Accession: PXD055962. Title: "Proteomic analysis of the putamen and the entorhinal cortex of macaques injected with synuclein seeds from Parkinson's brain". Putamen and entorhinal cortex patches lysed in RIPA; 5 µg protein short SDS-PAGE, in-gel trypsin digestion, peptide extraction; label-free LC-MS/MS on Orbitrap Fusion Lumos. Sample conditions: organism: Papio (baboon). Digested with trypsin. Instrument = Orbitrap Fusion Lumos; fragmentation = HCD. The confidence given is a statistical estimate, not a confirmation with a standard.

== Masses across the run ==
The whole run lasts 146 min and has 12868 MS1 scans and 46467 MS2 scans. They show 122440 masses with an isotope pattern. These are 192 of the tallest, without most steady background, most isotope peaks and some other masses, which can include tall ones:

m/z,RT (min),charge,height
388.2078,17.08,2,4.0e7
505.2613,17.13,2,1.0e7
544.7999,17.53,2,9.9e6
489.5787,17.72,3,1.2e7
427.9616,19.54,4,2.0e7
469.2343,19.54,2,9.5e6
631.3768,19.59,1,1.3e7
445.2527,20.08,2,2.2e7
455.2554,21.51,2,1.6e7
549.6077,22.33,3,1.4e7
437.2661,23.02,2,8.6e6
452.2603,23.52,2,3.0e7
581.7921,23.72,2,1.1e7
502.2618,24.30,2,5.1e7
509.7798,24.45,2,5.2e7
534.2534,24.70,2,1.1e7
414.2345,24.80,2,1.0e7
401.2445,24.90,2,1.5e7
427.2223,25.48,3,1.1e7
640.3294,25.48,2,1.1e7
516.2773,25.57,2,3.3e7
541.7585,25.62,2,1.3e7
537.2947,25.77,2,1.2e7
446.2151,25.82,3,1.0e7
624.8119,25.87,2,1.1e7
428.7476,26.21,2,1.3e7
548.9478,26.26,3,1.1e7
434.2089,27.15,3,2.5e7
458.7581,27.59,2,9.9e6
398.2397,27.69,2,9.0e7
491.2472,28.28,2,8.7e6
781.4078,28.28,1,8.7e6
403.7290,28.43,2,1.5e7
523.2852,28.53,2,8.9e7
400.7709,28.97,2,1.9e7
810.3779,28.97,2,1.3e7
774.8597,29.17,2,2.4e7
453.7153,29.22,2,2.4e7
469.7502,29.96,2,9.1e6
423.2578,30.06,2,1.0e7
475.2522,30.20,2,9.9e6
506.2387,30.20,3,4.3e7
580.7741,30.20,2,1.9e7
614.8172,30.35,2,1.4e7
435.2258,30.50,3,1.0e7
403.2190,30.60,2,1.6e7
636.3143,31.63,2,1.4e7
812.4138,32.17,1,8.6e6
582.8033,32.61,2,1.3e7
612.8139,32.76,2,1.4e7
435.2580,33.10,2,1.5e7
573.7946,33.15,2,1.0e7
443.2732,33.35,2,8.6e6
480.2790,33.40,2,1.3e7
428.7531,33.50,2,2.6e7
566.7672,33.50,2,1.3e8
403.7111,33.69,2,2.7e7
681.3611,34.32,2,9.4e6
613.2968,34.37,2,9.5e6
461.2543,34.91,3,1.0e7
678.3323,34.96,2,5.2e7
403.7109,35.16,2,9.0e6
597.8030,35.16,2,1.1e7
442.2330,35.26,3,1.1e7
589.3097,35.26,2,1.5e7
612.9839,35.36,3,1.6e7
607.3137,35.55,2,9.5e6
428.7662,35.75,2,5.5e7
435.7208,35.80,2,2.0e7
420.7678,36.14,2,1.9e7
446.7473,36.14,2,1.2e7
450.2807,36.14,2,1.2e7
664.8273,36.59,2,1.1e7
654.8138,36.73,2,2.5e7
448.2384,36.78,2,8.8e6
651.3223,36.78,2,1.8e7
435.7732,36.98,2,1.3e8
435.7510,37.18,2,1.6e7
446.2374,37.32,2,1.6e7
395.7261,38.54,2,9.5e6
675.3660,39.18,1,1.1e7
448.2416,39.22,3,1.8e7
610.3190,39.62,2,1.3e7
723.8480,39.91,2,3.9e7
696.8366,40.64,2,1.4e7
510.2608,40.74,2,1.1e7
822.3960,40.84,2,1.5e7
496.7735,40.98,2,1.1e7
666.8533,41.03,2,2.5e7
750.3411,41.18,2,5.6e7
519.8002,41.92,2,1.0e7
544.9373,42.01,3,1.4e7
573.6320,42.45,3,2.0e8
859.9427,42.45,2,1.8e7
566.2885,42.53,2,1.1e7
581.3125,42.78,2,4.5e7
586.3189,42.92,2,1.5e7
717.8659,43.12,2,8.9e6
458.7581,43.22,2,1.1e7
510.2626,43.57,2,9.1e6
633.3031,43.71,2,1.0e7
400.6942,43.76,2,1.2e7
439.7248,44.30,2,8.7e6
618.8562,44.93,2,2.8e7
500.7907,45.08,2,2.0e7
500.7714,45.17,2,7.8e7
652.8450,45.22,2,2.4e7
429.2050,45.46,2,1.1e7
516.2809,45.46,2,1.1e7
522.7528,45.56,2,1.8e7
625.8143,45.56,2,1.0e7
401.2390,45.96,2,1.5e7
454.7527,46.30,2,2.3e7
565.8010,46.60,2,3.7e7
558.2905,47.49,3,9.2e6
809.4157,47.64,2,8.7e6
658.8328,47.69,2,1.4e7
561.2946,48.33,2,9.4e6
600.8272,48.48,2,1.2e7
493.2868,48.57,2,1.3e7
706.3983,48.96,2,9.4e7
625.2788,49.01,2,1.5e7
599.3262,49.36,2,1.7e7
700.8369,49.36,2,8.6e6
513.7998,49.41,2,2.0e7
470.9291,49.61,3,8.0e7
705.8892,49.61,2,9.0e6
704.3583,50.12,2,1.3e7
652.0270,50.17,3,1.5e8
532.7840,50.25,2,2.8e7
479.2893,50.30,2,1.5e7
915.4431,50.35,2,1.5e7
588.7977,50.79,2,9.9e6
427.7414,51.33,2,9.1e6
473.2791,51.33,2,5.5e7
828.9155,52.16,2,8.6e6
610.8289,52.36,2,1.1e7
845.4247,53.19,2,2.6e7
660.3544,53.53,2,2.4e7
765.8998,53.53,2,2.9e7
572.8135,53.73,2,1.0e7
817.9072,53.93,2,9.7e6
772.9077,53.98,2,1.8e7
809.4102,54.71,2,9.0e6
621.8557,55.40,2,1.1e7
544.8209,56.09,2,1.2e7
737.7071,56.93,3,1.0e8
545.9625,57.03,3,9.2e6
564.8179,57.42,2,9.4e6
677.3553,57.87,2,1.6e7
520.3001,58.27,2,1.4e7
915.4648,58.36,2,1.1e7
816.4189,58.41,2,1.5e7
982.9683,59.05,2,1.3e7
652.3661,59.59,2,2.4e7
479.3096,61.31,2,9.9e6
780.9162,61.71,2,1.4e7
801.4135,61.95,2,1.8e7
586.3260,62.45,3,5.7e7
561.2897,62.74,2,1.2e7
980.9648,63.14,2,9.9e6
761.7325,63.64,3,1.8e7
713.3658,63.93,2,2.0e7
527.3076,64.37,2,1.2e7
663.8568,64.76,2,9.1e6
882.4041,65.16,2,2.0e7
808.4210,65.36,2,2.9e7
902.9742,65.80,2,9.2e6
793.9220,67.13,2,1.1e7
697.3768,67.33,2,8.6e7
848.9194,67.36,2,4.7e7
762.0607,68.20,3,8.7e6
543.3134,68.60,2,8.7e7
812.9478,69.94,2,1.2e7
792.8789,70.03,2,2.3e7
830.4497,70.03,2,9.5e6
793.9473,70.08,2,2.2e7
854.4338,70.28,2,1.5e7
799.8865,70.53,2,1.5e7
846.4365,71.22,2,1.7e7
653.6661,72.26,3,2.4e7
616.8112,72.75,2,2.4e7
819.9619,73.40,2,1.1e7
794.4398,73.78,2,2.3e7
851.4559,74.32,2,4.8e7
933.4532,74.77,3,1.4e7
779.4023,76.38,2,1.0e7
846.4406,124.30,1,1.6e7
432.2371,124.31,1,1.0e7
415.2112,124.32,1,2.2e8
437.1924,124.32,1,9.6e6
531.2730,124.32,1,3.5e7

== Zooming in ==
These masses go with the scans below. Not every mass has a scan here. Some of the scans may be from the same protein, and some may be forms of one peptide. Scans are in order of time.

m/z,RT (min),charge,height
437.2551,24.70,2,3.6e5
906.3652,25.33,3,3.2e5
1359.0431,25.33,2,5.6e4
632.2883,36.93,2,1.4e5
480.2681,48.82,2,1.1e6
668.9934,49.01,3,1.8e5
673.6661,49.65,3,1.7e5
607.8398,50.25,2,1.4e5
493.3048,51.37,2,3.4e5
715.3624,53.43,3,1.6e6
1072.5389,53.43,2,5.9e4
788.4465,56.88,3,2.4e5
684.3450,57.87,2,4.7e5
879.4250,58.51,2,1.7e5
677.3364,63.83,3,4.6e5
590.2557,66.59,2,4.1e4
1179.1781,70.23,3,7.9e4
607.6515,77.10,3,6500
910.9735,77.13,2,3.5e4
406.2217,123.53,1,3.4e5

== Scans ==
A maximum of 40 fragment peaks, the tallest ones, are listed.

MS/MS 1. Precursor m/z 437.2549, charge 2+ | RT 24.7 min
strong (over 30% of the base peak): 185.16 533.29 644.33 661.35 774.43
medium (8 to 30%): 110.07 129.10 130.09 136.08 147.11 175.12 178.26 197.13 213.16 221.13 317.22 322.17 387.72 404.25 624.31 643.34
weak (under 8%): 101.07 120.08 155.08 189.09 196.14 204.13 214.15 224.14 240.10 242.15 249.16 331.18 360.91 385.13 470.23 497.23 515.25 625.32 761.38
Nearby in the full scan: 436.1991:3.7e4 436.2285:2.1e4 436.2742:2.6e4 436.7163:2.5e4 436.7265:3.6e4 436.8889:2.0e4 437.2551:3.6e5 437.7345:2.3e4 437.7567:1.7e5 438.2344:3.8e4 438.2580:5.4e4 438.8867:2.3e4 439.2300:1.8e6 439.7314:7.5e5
Best candidate: VLQESGLK
Reliability: confident
Protein: Flavin reductase (NADPH) (BLVRB, A0A0A0MVN0, Papio anubis)
Ion assignments: imm Q = 101.07 | y1-18 = 129.10 | y1-17 = 130.09 | y1 = 147.11 | a2 = 185.16 | b2 = 213.16 | internal-LQ-28 = 214.15 | internal-LQ = 242.15 | y3 = 317.22 | y6-18(2+) = 322.17 | y6(2+) = 331.18 | y7(2+) = 387.72 | y4 = 404.25 | y5 = 533.29 | y6-18 = 643.34 | y6-17 = 644.33 | y6 = 661.35 | y7 = 774.43

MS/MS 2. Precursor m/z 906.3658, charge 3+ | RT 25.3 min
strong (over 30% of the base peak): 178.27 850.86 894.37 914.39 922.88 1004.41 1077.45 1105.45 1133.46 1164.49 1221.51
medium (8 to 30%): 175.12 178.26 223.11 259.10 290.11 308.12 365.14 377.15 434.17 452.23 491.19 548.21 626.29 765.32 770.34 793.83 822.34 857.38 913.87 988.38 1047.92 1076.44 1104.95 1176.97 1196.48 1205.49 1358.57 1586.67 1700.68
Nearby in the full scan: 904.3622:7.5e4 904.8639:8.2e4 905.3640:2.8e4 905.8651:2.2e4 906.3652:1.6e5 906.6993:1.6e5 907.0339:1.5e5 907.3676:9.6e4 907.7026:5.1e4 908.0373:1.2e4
Best candidate: GSYGSGGGSYGSGGGGGGHGSYGSGSSSGGYR
Reliability: confident
Protein: Keratin, type II cytoskeletal 1 (KRT1, A0A096NAU0, Papio anubis) (or a close relative)
Ion assignments: y1 = 175.12 | internal-GSGG = 259.10 | b3-18 = 290.11 | b3 = 308.12 | b4 = 365.14 | b5-18 = 434.17 | y4 = 452.23 | b6-18 = 491.19 | b7-18 = 548.21 | y6 = 626.29 | y17(2+) = 765.32 | y8 = 770.34 | y18(2+) = 793.83 | y19(2+) = 822.34 | y20(2+) = 850.86 | y9 = 857.38 | y21(2+) = 894.37 | y22-18(2+) = 913.87 | y10 = 914.39 | y22(2+) = 922.88 | y23(2+) = 1004.41 | y24(2+) = 1047.92 | y25(2+) = 1076.44 | y11 = 1077.45 | y26(2+) = 1104.95 | y26(2+) iso1 = 1105.45 | y12 = 1164.49 | y28(2+) = 1176.97 | y29-18(2+) = 1196.48 | y29(2+) = 1205.49 | y13 = 1221.51 | y14 = 1358.57 | y18 = 1586.67 | y20 = 1700.68

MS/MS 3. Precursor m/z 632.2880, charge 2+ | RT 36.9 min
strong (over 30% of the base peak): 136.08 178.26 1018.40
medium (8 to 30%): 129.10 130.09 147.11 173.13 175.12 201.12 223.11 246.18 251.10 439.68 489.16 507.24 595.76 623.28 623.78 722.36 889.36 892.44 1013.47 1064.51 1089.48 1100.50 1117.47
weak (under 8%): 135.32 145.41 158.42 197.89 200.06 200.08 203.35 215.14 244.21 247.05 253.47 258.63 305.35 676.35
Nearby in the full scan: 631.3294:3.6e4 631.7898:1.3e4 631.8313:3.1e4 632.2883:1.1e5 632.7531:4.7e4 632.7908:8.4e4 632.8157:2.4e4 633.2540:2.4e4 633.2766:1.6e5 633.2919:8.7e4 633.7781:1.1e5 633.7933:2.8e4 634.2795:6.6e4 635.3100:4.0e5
Best candidate: YSTDVSVDEVK with a sodium ion in place of a proton (+21.982 Da); the site is not settled
Reliability: fairly confident
Protein: Glutamate dehydrogenase 1, mitochondrial (GLUD1, A0A8I5N529, Papio anubis)
Ion assignments: y1-18 = 129.10 | y1-17 = 130.09 | imm Y = 136.08 | y1 = 147.11 | a2 = 223.11 | y2 = 246.18 | b2 = 251.10 | b4 = 489.16 | y9(2+) = 507.24 | prec-18(2+) = 623.28 | prec-17(2+) = 623.78 | y6 = 676.35 | b8 = 889.36 | y9 = 1013.47 | b9 = 1018.40 | y10 = 1100.50 | b10 = 1117.47

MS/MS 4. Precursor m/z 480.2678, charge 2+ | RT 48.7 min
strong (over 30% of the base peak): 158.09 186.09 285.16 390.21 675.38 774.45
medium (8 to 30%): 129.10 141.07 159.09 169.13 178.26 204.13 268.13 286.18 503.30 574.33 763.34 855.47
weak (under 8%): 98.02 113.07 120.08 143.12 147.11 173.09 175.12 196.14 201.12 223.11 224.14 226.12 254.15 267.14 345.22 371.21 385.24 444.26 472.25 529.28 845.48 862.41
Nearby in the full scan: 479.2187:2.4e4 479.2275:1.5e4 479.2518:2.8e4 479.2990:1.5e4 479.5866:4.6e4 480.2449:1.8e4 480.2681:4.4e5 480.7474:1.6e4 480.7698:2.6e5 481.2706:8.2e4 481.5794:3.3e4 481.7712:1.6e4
Best candidate: NAVTALWGK
Reliability: confident
Protein: Hemoglobin subunit beta (HBB, Q9TSP1, Papio anubis) (or a close relative)
Ion assignments: y1-18 = 129.10 | y1 = 147.11 | a2 = 158.09 | imm W = 159.09 | internal-TA = 173.09 | b2 = 186.09 | internal-VT = 201.12 | y2 = 204.13 | b3-18 = 267.14 | b3-17 = 268.13 | b3 = 285.16 | internal-TAL = 286.18 | internal-ALW = 371.21 | internal-VTAL = 385.24 | y3 = 390.21 | internal-TALW = 472.25 | y4 = 503.30 | y5 = 574.33 | y6 = 675.38 | y7 = 774.45 | y8 = 845.48

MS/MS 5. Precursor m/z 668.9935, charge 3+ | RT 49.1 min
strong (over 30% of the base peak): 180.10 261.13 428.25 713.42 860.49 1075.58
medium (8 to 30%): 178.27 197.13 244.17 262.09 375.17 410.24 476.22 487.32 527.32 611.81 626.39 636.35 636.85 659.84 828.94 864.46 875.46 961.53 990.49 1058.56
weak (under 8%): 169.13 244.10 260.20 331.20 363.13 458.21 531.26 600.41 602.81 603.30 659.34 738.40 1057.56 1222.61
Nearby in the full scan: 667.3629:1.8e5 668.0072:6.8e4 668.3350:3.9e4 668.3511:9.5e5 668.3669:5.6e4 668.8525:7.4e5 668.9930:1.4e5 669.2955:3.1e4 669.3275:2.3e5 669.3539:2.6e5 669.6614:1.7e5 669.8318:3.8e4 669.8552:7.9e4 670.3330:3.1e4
Best candidate: STVPHSYATADC(cam)DLGAVLK
Reliability: fairly confident
Protein: Dihydrolipoamide acetyltransferase component of pyruvate dehydrogenase complex (PDHX, A0A096MMB9, Papio anubis)
Ion assignments: y5(2+) = 244.17 | y2 = 260.20 | y5 = 487.32 | y6 = 600.41 | y8 = 875.46 | y9 = 990.49
Looks chimeric with: IM(ox)NTFSVVPSPK (2+), giving b2 = 261.13 | y3 = 331.20 | b3 = 375.17 | y4 = 428.25 | b4 = 476.22 | y5 = 527.32 | y6 = 626.39 | y7 = 713.42 | y8 = 860.49 | y9 = 961.53 | y10 = 1075.58 | y11 = 1222.61

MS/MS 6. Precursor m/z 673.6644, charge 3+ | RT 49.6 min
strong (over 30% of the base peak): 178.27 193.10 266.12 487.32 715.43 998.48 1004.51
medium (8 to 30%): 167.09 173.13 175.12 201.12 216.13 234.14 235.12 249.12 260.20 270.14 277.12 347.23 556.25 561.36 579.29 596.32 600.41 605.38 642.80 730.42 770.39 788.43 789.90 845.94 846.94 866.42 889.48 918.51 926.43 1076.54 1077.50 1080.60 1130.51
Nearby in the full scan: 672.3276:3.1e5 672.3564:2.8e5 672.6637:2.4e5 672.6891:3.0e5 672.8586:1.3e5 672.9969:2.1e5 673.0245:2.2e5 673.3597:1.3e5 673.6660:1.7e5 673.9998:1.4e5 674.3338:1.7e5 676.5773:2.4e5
Best candidate: STVPHSYATADC(pam)DLGAVLK
Reliability: tentative
Protein: Dihydrolipoamide acetyltransferase component of pyruvate dehydrogenase complex (PDHX, A0A096MMB9, Papio anubis), if the peptide is right
Ion assignments: y2 = 260.20 | b3-18 = 270.14 | y5 = 487.32 | internal-PHSYA = 556.25 | y6 = 600.41 | y7 = 715.43 | y16(2+) = 866.42 | y8 = 889.48 | b9-18 = 926.43 | y9 = 1004.51 | b11 = 1130.51

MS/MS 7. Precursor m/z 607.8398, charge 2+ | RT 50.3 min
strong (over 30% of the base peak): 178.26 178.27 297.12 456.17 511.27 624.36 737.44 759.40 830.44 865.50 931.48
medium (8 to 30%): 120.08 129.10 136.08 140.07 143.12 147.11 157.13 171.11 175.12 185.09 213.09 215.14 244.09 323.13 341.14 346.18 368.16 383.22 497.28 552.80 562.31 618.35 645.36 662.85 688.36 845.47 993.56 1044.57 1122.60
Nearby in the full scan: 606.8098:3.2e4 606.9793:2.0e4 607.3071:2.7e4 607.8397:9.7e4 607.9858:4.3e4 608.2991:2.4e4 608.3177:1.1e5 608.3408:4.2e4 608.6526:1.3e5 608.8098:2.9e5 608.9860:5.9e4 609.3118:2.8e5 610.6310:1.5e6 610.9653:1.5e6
Best candidate: AVLTAAIVDADR
Reliability: confident
Protein: non-specific serine/threonine protein kinase (CDC42BPB, A0A096NJX0, Papio anubis)
Ion assignments: a2 = 143.12 | b2 = 171.11 | y1 = 175.12 | y6 = 688.36 | y7 = 759.40 | y8 = 830.44 | y9 = 931.48 | y10 = 1044.57

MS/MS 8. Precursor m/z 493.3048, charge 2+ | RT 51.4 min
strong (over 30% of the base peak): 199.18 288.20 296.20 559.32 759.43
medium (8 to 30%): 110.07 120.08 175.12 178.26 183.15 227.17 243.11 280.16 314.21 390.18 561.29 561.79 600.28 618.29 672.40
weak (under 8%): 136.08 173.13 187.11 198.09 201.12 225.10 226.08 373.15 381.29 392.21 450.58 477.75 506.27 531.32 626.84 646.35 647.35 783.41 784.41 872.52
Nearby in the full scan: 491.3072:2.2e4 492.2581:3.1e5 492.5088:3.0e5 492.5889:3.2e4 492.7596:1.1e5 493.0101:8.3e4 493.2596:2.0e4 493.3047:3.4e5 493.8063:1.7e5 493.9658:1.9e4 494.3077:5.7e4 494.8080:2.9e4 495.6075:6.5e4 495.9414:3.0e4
Best candidate: LLSIPISSR
Reliability: confident
Protein: Major facilitator superfamily domain-containing protein 4A (MFSD4A, A0A096N405, Papio anubis)
Ion assignments: internal-LS-28 = 173.13 | y1 = 175.12 | a2 = 199.18 | internal-LS = 201.12 | b2 = 227.17 | y5(2+) = 280.16 | b3-18 = 296.20 | b3 = 314.21 | y5 = 559.32 | y6 = 672.40 | y7 = 759.43 | y8 = 872.52

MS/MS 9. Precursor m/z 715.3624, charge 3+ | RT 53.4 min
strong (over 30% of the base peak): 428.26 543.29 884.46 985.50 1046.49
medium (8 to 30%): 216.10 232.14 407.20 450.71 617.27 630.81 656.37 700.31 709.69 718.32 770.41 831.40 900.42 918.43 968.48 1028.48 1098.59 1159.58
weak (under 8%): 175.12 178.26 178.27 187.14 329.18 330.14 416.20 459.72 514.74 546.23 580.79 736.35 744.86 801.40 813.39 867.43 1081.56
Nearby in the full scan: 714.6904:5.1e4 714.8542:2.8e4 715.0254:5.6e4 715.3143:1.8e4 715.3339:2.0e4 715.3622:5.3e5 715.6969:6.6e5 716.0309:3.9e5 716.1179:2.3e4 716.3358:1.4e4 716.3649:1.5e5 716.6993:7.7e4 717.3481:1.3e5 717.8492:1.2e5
Best candidate: KAC(cam)ADATLSQITNNIDPVGR
Reliability: confident
Protein: G protein subunit beta 1 (GNB1, A0A096N6G8, Papio anubis)
Ion assignments: y1 = 175.12 | internal-SQ = 216.10 | y2 = 232.14 | internal-LSQ = 329.18 | internal-TNN = 330.14 | b8-18(2+) = 407.20 | b8(2+) = 416.20 | y4 = 428.26 | b9-18(2+) = 450.71 | b9(2+) = 459.72 | b10-18(2+) = 514.74 | y5 = 543.29 | b5 = 546.23 | b6 = 617.27 | b12(2+) = 630.81 | y6 = 656.37 | b7-18 = 700.31 | prec-17(3+) = 709.69 | b7 = 718.32 | b14-17(2+) = 736.35 | b14(2+) = 744.86 | y7 = 770.41 | b15(2+) = 801.40 | b8-18 = 813.39 | b8 = 831.40 | y8-17 = 867.43 | y8 = 884.46 | b9-18 = 900.42 | b9 = 918.43 | y9-17 = 968.48 | y9 = 985.50 | b10-18 = 1028.48 | b10 = 1046.49 | y10-17 = 1081.56 | y10 = 1098.59 | b11 = 1159.58

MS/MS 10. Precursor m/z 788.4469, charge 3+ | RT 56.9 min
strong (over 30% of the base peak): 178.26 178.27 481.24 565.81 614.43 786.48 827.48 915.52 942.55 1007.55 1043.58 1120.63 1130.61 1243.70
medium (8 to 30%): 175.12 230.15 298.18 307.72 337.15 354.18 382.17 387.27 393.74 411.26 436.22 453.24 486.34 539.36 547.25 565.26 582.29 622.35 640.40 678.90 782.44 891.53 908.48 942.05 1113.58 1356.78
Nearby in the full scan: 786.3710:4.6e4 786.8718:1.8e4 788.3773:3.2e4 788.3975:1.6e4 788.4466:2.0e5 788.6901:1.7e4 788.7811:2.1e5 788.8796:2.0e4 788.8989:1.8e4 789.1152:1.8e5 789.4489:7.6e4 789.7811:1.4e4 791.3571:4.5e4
Best candidate: (pyro)-QVGNVTKPTVIISQEGDKVVIR
Reliability: confident
Protein: Cytosolic fatty-acid binding proteins domain-containing protein (A0A8I5N3N2, Papio anubis)
Ion assignments: y1 = 175.12 | internal-TK = 230.15 | internal-PTV = 298.18 | y5(2+) = 307.72 | a4 = 354.18 | b4 = 382.17 | y3 = 387.27 | y7(2+) = 393.74 | internal-PTVI = 411.26 | a5 = 453.24 | b5 = 481.24 | y4 = 486.34 | b6-17 = 565.26 | y10(2+) = 565.81 | b6 = 582.29 | y5 = 614.43 | y11(2+) = 622.35 | y12(2+) = 678.90 | prec-18(3+) = 782.44 | y7 = 786.48 | y15(2+) = 827.48 | y16(2+) = 891.53 | b9 = 908.48 | y8 = 915.52 | y17(2+) = 942.05 | y17(2+) iso1 = 942.55 | b10 = 1007.55 | y9 = 1043.58 | y10-17 = 1113.58 | b11 = 1120.63 | y10 = 1130.61 | y11 = 1243.70 | y12 = 1356.78

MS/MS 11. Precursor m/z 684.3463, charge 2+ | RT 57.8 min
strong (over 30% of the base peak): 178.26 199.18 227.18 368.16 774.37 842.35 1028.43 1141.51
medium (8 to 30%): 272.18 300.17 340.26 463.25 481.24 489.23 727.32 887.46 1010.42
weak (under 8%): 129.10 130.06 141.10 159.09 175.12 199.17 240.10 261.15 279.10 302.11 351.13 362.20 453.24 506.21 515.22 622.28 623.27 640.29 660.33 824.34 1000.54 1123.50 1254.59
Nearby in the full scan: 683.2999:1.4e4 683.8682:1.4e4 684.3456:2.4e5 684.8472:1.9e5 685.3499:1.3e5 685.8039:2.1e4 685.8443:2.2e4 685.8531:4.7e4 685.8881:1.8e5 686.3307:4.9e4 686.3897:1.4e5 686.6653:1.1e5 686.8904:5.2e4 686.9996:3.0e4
Best candidate: QQQ(-nh3)LLNEENLR
Reliability: doubtful
Also possible: QQ(-nh3)QLLNEENLR - doubtful; Q(-nh3)QQLLNEENLR - doubtful
Protein: ATPase family AAA domain containing 3A (ATAD3A, A0A096MQ28, Papio anubis), if the peptide is right
Ion assignments for the leading candidate: y1 = 175.12 | b2-17 = 240.10 | b3-17 = 351.13 | b3 = 368.16 | a4 = 453.24 | b4 = 481.24 | y5 = 660.33 | y6 = 774.37 | y7 = 887.46 | y8 = 1000.54

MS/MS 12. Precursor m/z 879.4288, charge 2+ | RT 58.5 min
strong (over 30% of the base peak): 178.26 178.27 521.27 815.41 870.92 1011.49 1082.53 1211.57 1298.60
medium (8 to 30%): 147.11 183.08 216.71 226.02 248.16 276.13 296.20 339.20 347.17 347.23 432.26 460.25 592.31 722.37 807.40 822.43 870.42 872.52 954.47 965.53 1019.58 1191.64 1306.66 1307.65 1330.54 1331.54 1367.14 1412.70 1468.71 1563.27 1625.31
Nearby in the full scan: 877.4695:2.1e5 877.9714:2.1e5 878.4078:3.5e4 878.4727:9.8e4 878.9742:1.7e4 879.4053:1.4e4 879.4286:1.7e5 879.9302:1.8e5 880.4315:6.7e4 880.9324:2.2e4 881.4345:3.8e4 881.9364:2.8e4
Best candidate: AAFGLSEAGFNTAC(pam)VTK
Reliability: fairly confident
Protein: Succinate dehydrogenase [ubiquinone] flavoprotein subunit, mitochondrial (A0A8I5NGK9, Papio anubis)
Ion assignments: y1 = 147.11 | y2 = 248.16 | internal-AFG = 276.13 | b4 = 347.17 | y3 = 347.23 | a5 = 432.26 | b5 = 460.25 | y4 = 521.27 | y5 = 592.31 | y7 = 807.40 | prec-18(2+) = 870.42 | prec-17(2+) = 870.92 | y8 = 954.47 | y9 = 1011.49 | y10 = 1082.53 | y11 = 1211.57 | y12 = 1298.60 | y14 = 1468.71

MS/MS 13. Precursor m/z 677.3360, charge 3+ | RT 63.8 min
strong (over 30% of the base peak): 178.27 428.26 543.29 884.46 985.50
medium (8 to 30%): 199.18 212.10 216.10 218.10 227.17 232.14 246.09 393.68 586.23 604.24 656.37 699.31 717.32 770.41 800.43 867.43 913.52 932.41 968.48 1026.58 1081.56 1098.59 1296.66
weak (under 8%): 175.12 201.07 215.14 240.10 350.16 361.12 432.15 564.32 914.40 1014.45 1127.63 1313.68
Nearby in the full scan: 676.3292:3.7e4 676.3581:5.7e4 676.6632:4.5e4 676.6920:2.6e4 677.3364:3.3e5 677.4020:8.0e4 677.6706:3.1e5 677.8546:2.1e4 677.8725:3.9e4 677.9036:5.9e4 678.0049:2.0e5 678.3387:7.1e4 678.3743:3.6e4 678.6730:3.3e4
Relative to scan 9, this peptide measures about 114.08 Da lighter. Recurring here: that scan's y2, y4, y5, y6, y7, y8, y9 and y10. Shifted by that mass: scan 9's b5 to 432.15 (b4 here), b7 to 604.24 (b6 here), b8 to 717.32 (b7 here), b10 to 932.41 (b9 here).
Best candidate: AC(pam)ADATLSQITNNIDPVGR
Reliability: leaning
Protein: G protein subunit beta 1 (GNB1, A0A096N6G8, Papio anubis), if the peptide is right
Ion assignments: y1 = 175.12 | internal-TL = 215.14 | internal-SQ = 216.10 | a2 = 218.10 | y2 = 232.14 | b2 = 246.09 | internal-C(pam)AD = 361.12 | y4 = 428.26 | b4 = 432.15 | y5 = 543.29 | b6-18 = 586.23 | b6 = 604.24 | y6 = 656.37 | b7-18 = 699.31 | b7 = 717.32 | y7 = 770.41 | y8-17 = 867.43 | y8 = 884.46 | b9-18 = 914.40 | b9 = 932.41 | y9-17 = 968.48 | y9 = 985.50 | y10-17 = 1081.56 | y10 = 1098.59 | y12-17 = 1296.66 | y12 = 1313.68

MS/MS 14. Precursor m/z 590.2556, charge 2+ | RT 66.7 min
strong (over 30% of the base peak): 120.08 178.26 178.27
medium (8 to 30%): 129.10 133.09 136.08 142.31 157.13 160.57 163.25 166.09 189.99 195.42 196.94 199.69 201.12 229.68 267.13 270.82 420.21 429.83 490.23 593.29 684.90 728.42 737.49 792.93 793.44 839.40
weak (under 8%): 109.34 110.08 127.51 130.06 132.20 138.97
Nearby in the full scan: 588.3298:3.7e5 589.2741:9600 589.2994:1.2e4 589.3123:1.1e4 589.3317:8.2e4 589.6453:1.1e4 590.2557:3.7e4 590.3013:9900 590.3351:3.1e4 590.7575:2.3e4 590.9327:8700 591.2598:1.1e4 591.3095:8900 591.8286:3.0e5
Best candidate: KNC(cam)SEEEQR
Reliability: tentative
Protein: Small integral membrane protein 31 (SMIM31, A0A2I3LR62, Papio anubis), if the peptide is right
Ion assignments: none

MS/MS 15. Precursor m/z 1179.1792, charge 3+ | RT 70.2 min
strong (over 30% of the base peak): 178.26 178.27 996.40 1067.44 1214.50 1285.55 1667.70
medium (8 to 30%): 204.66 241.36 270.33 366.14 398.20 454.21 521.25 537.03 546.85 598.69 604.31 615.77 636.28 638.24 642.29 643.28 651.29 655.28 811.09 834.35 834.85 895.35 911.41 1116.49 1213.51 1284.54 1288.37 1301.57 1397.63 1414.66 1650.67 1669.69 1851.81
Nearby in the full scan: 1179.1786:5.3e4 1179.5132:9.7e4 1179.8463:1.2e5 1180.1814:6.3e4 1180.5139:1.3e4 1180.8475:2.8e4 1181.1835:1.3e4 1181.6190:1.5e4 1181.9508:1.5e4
Best candidate: QTFTGHESDINAIC(cam)FFPNGNAFATGSDDATC(cam)R(me)
Reliability: doubtful
Also possible: QTFTGHESDINAIC(cam)FFPNGNAFATGSDD(me)ATC(cam)R - doubtful
Protein: G protein subunit beta 1 (GNB1, A0A096N6G8, Papio anubis), if the peptide is right
Ion assignments for the leading candidate: internal-PNGNA = 454.21 | y4 = 521.25 | b11(2+) = 615.77 | y5 = 636.28 | b12-18(2+) = 642.29 | y12(2+) = 643.28 | b12(2+) = 651.29 | b6-17 = 655.28 | y16(2+) = 834.35 | y16(2+) iso1 = 834.85 | y8 = 895.35 | y9 = 996.40 | y10 = 1067.44 | b10 = 1116.49 | b11-17 = 1213.51 | y11 = 1214.50 | b12-17 = 1284.54 | y12 = 1285.55 | b12 = 1301.57 | b13-17 = 1397.63 | b13 = 1414.66 | y16-17 = 1650.67 | y16 = 1667.70 | b16-17 = 1851.81

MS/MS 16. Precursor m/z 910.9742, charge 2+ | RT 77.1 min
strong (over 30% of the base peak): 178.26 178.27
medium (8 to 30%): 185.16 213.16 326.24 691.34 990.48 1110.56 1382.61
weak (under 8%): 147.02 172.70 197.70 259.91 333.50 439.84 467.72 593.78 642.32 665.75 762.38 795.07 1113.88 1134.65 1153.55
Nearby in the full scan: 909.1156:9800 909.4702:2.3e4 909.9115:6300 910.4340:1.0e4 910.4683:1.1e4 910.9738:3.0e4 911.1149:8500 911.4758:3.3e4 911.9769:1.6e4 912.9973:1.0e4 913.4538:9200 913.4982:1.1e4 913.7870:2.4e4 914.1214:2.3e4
Best candidate: LVILDNYDLASEWAAK
Reliability: fairly confident
Protein: Glucosamine-6-phosphate isomerase (GNPDA2, A0A8I5NE98, Papio anubis)
Ion assignments: a2 = 185.16 | b2 = 213.16 | b3 = 326.24 | y6 = 691.34 | y7 = 762.38 | y9 = 990.48 | y10 = 1153.55 | y12 = 1382.61

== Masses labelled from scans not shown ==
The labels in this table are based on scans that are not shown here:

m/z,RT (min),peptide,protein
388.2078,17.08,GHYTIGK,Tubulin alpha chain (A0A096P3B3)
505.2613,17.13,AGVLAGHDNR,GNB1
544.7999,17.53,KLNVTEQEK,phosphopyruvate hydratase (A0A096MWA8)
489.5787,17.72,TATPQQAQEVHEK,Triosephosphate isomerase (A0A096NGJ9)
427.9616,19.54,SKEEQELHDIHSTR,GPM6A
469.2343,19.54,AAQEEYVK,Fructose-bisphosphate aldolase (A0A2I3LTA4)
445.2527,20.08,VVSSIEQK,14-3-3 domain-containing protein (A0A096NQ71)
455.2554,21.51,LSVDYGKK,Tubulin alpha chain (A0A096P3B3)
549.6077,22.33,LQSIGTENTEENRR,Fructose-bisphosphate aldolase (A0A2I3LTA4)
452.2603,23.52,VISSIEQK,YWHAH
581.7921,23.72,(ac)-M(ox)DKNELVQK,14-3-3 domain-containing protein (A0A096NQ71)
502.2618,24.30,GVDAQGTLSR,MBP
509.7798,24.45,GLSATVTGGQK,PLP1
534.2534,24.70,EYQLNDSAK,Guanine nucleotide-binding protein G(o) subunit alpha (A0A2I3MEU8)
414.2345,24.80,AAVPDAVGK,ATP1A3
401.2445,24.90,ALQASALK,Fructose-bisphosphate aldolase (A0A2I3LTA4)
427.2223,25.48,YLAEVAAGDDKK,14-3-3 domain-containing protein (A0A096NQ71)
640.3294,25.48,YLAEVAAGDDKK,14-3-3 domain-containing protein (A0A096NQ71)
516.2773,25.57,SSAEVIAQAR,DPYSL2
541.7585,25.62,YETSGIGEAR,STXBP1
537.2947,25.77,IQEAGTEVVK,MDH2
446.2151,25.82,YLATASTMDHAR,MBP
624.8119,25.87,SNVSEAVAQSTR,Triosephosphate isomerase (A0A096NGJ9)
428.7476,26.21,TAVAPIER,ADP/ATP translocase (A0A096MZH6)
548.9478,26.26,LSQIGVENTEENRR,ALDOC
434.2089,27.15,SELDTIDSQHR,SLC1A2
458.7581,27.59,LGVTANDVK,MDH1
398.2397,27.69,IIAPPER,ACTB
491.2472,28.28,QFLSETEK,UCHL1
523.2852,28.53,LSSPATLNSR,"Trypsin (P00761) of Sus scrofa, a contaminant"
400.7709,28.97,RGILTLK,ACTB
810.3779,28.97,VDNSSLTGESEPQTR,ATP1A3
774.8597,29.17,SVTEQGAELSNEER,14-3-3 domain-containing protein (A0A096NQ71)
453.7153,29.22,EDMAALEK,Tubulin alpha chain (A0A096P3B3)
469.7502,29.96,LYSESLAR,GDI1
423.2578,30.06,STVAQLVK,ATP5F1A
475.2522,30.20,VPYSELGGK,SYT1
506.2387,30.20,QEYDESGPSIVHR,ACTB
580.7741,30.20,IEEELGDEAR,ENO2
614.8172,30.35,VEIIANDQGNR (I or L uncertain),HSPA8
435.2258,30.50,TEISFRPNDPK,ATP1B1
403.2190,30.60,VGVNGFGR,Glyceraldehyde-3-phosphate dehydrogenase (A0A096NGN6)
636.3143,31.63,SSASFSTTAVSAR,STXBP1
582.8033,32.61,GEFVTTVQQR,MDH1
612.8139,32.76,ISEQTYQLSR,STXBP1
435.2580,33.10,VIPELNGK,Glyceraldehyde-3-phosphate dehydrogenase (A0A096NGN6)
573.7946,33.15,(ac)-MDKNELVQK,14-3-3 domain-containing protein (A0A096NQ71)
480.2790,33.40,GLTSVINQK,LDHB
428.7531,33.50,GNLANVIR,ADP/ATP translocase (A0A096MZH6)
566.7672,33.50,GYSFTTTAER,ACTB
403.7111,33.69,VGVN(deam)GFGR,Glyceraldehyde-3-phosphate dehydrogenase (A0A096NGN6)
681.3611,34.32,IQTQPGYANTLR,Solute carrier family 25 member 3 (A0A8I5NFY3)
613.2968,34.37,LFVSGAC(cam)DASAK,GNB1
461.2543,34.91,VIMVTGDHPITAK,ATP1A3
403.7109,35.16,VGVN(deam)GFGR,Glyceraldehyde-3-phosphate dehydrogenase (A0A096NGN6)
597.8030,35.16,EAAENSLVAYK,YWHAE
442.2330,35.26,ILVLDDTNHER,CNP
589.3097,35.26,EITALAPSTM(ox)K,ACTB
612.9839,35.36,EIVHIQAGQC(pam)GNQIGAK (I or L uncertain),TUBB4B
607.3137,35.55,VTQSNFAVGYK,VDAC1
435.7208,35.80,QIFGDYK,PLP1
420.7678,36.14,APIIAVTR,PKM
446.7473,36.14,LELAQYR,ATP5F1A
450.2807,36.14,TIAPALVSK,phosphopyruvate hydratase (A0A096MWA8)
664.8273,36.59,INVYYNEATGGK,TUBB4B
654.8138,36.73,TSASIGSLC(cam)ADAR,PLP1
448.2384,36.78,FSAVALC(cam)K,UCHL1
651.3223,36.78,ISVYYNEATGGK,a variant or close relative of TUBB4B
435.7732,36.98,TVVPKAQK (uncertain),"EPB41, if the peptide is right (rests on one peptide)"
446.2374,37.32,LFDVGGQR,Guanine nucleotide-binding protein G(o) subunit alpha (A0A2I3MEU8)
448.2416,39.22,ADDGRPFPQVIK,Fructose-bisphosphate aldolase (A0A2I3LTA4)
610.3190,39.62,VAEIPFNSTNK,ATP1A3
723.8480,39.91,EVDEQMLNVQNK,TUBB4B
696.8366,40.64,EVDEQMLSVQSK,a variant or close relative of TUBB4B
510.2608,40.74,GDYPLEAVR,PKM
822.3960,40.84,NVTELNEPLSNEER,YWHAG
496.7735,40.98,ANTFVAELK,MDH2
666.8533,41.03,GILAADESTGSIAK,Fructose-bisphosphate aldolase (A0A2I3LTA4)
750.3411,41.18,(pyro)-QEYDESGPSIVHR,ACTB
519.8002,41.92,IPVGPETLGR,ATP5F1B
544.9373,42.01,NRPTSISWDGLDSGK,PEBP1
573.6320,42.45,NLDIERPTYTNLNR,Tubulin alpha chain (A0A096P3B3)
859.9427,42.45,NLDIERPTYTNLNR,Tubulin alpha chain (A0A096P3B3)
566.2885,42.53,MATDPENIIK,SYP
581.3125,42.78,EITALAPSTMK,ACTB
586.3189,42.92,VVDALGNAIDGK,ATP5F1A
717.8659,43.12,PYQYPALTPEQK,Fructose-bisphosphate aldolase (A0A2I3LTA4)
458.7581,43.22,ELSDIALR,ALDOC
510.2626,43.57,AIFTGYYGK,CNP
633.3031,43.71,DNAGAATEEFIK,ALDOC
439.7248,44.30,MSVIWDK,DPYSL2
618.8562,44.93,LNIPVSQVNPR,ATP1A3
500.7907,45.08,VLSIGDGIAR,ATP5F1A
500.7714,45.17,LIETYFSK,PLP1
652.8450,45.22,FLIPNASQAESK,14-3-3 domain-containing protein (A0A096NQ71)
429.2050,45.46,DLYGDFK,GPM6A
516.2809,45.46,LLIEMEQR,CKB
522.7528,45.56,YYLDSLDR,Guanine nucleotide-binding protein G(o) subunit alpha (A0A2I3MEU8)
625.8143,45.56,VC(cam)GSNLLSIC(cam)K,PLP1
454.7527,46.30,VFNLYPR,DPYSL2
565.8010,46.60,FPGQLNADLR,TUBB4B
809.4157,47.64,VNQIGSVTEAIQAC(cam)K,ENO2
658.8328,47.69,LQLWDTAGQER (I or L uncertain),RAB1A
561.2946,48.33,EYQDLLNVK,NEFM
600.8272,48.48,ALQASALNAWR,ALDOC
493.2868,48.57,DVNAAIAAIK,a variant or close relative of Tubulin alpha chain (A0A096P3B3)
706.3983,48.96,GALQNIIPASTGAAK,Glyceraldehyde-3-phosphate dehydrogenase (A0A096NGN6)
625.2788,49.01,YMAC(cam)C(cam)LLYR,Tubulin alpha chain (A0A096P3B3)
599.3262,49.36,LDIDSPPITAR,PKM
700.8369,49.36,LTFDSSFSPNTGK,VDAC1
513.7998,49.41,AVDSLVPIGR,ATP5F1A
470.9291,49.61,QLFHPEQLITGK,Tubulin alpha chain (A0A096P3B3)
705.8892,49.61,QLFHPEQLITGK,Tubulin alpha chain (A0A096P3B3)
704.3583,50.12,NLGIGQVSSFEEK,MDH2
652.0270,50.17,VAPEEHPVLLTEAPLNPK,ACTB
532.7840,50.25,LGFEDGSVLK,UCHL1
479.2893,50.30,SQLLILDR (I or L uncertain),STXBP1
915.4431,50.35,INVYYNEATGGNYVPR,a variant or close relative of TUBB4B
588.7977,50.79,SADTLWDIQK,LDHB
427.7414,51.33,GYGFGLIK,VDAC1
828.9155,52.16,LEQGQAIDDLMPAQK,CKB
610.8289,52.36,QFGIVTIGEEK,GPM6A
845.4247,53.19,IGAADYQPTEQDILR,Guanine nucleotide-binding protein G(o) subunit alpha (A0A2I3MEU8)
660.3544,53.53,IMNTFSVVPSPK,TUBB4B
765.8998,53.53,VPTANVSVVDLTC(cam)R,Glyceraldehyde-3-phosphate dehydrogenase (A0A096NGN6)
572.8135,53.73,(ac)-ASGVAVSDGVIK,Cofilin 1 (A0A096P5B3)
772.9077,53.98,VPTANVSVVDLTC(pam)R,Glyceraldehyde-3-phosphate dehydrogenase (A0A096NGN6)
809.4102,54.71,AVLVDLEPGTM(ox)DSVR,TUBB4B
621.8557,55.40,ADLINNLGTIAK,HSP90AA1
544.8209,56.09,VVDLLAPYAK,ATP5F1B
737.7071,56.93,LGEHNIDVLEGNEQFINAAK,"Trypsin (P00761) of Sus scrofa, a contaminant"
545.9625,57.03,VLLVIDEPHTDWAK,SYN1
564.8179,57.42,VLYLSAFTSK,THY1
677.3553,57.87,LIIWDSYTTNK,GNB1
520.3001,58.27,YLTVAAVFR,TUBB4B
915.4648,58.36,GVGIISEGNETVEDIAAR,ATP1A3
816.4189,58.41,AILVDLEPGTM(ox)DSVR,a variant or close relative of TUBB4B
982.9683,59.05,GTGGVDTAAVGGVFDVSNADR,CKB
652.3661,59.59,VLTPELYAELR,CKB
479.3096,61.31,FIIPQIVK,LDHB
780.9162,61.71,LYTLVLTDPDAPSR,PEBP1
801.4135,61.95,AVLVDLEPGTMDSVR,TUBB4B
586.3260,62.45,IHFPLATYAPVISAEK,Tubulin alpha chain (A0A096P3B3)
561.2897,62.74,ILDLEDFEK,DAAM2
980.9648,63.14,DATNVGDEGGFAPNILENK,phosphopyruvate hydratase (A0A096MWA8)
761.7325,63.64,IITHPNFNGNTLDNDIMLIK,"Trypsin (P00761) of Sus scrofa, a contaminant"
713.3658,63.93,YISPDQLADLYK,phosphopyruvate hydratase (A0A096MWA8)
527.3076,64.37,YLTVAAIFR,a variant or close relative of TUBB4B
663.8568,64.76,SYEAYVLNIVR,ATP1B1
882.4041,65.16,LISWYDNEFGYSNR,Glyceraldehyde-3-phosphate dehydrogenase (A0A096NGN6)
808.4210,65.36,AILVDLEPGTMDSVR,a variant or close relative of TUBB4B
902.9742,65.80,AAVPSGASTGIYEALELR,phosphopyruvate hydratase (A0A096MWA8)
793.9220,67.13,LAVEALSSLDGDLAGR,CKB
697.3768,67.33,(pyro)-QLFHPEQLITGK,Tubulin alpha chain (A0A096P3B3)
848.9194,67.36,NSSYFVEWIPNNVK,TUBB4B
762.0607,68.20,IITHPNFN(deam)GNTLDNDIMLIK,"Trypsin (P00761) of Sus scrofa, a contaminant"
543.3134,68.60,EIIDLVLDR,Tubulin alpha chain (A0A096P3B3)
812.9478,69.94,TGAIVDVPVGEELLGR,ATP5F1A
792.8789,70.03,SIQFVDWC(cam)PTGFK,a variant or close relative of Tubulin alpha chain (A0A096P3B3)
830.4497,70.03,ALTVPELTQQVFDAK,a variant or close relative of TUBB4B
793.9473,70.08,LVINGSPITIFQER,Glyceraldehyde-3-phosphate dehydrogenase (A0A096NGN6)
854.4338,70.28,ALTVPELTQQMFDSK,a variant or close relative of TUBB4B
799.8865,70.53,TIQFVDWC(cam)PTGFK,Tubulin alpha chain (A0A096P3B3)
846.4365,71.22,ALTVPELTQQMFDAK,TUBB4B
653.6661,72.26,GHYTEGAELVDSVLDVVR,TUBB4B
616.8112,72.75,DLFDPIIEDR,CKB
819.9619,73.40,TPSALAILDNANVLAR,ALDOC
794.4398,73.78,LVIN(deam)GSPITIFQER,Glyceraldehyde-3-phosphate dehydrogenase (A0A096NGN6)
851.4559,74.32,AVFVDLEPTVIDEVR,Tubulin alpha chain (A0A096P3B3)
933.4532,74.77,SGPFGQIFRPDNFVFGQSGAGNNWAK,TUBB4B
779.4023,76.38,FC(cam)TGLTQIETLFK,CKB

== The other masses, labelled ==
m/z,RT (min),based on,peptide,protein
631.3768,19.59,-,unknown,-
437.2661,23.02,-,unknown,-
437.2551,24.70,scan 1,VLQESGLK,BLVRB
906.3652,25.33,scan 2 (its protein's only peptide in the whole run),GSYGSGGGSYGSGGGGGGHGSYGSGSSSGGYR,KRT1 (or a close relative) (rests on one peptide)
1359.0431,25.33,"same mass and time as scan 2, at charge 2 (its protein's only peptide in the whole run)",GSYGSGGGSYGSGGGGGGHGSYGSGSSSGGYR,KRT1 (or a close relative) (rests on one peptide)
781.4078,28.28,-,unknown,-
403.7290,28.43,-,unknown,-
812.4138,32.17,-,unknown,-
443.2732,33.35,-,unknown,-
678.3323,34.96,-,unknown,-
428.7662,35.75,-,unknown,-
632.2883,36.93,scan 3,YSTDVSVDEVK with a sodium ion in place of a proton (+21.982 Da) (unlocalised),GLUD1
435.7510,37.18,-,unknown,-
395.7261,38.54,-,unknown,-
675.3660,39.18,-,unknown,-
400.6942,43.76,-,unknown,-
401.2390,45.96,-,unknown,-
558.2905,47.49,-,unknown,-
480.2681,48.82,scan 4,NAVTALWGK,HBB (or a close relative)
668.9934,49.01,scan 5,STVPHSYATADC(cam)DLGAVLK,PDHX
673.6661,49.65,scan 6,STVPHSYATADC(pam)DLGAVLK (only a guess),"PDHX, if the peptide is right"
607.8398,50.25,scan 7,AVLTAAIVDADR,CDC42BPB
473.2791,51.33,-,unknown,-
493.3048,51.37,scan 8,LLSIPISSR,MFSD4A
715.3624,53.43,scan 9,KAC(cam)ADATLSQITNNIDPVGR,GNB1
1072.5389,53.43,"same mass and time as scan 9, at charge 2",KAC(cam)ADATLSQITNNIDPVGR,GNB1
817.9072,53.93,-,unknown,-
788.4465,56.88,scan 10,(pyro)-QVGNVTKPTVIISQEGDKVVIR,Cytosolic fatty-acid binding proteins domain-containing protein (A0A8I5N3N2)
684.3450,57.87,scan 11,QQQ(-nh3)LLNEENLR (only a guess),"ATAD3A, if the peptide is right"
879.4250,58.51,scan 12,AAFGLSEAGFNTAC(pam)VTK,"Succinate dehydrogenase [ubiquinone] flavoprotein subunit, mitochondrial (A0A8I5NGK9)"
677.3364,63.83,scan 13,AC(pam)ADATLSQITNNIDPVGR (uncertain),"GNB1, if the peptide is right"
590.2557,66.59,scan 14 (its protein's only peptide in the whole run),KNC(cam)SEEEQR (uncertain),"SMIM31, if the peptide is right (rests on one peptide)"
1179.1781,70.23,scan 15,QTFTGHESDINAIC(cam)FFPNGNAFATGSDDATC(cam)R(me) (only a guess),"GNB1, if the peptide is right"
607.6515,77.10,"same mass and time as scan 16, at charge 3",LVILDNYDLASEWAAK,GNPDA2
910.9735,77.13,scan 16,LVILDNYDLASEWAAK,GNPDA2
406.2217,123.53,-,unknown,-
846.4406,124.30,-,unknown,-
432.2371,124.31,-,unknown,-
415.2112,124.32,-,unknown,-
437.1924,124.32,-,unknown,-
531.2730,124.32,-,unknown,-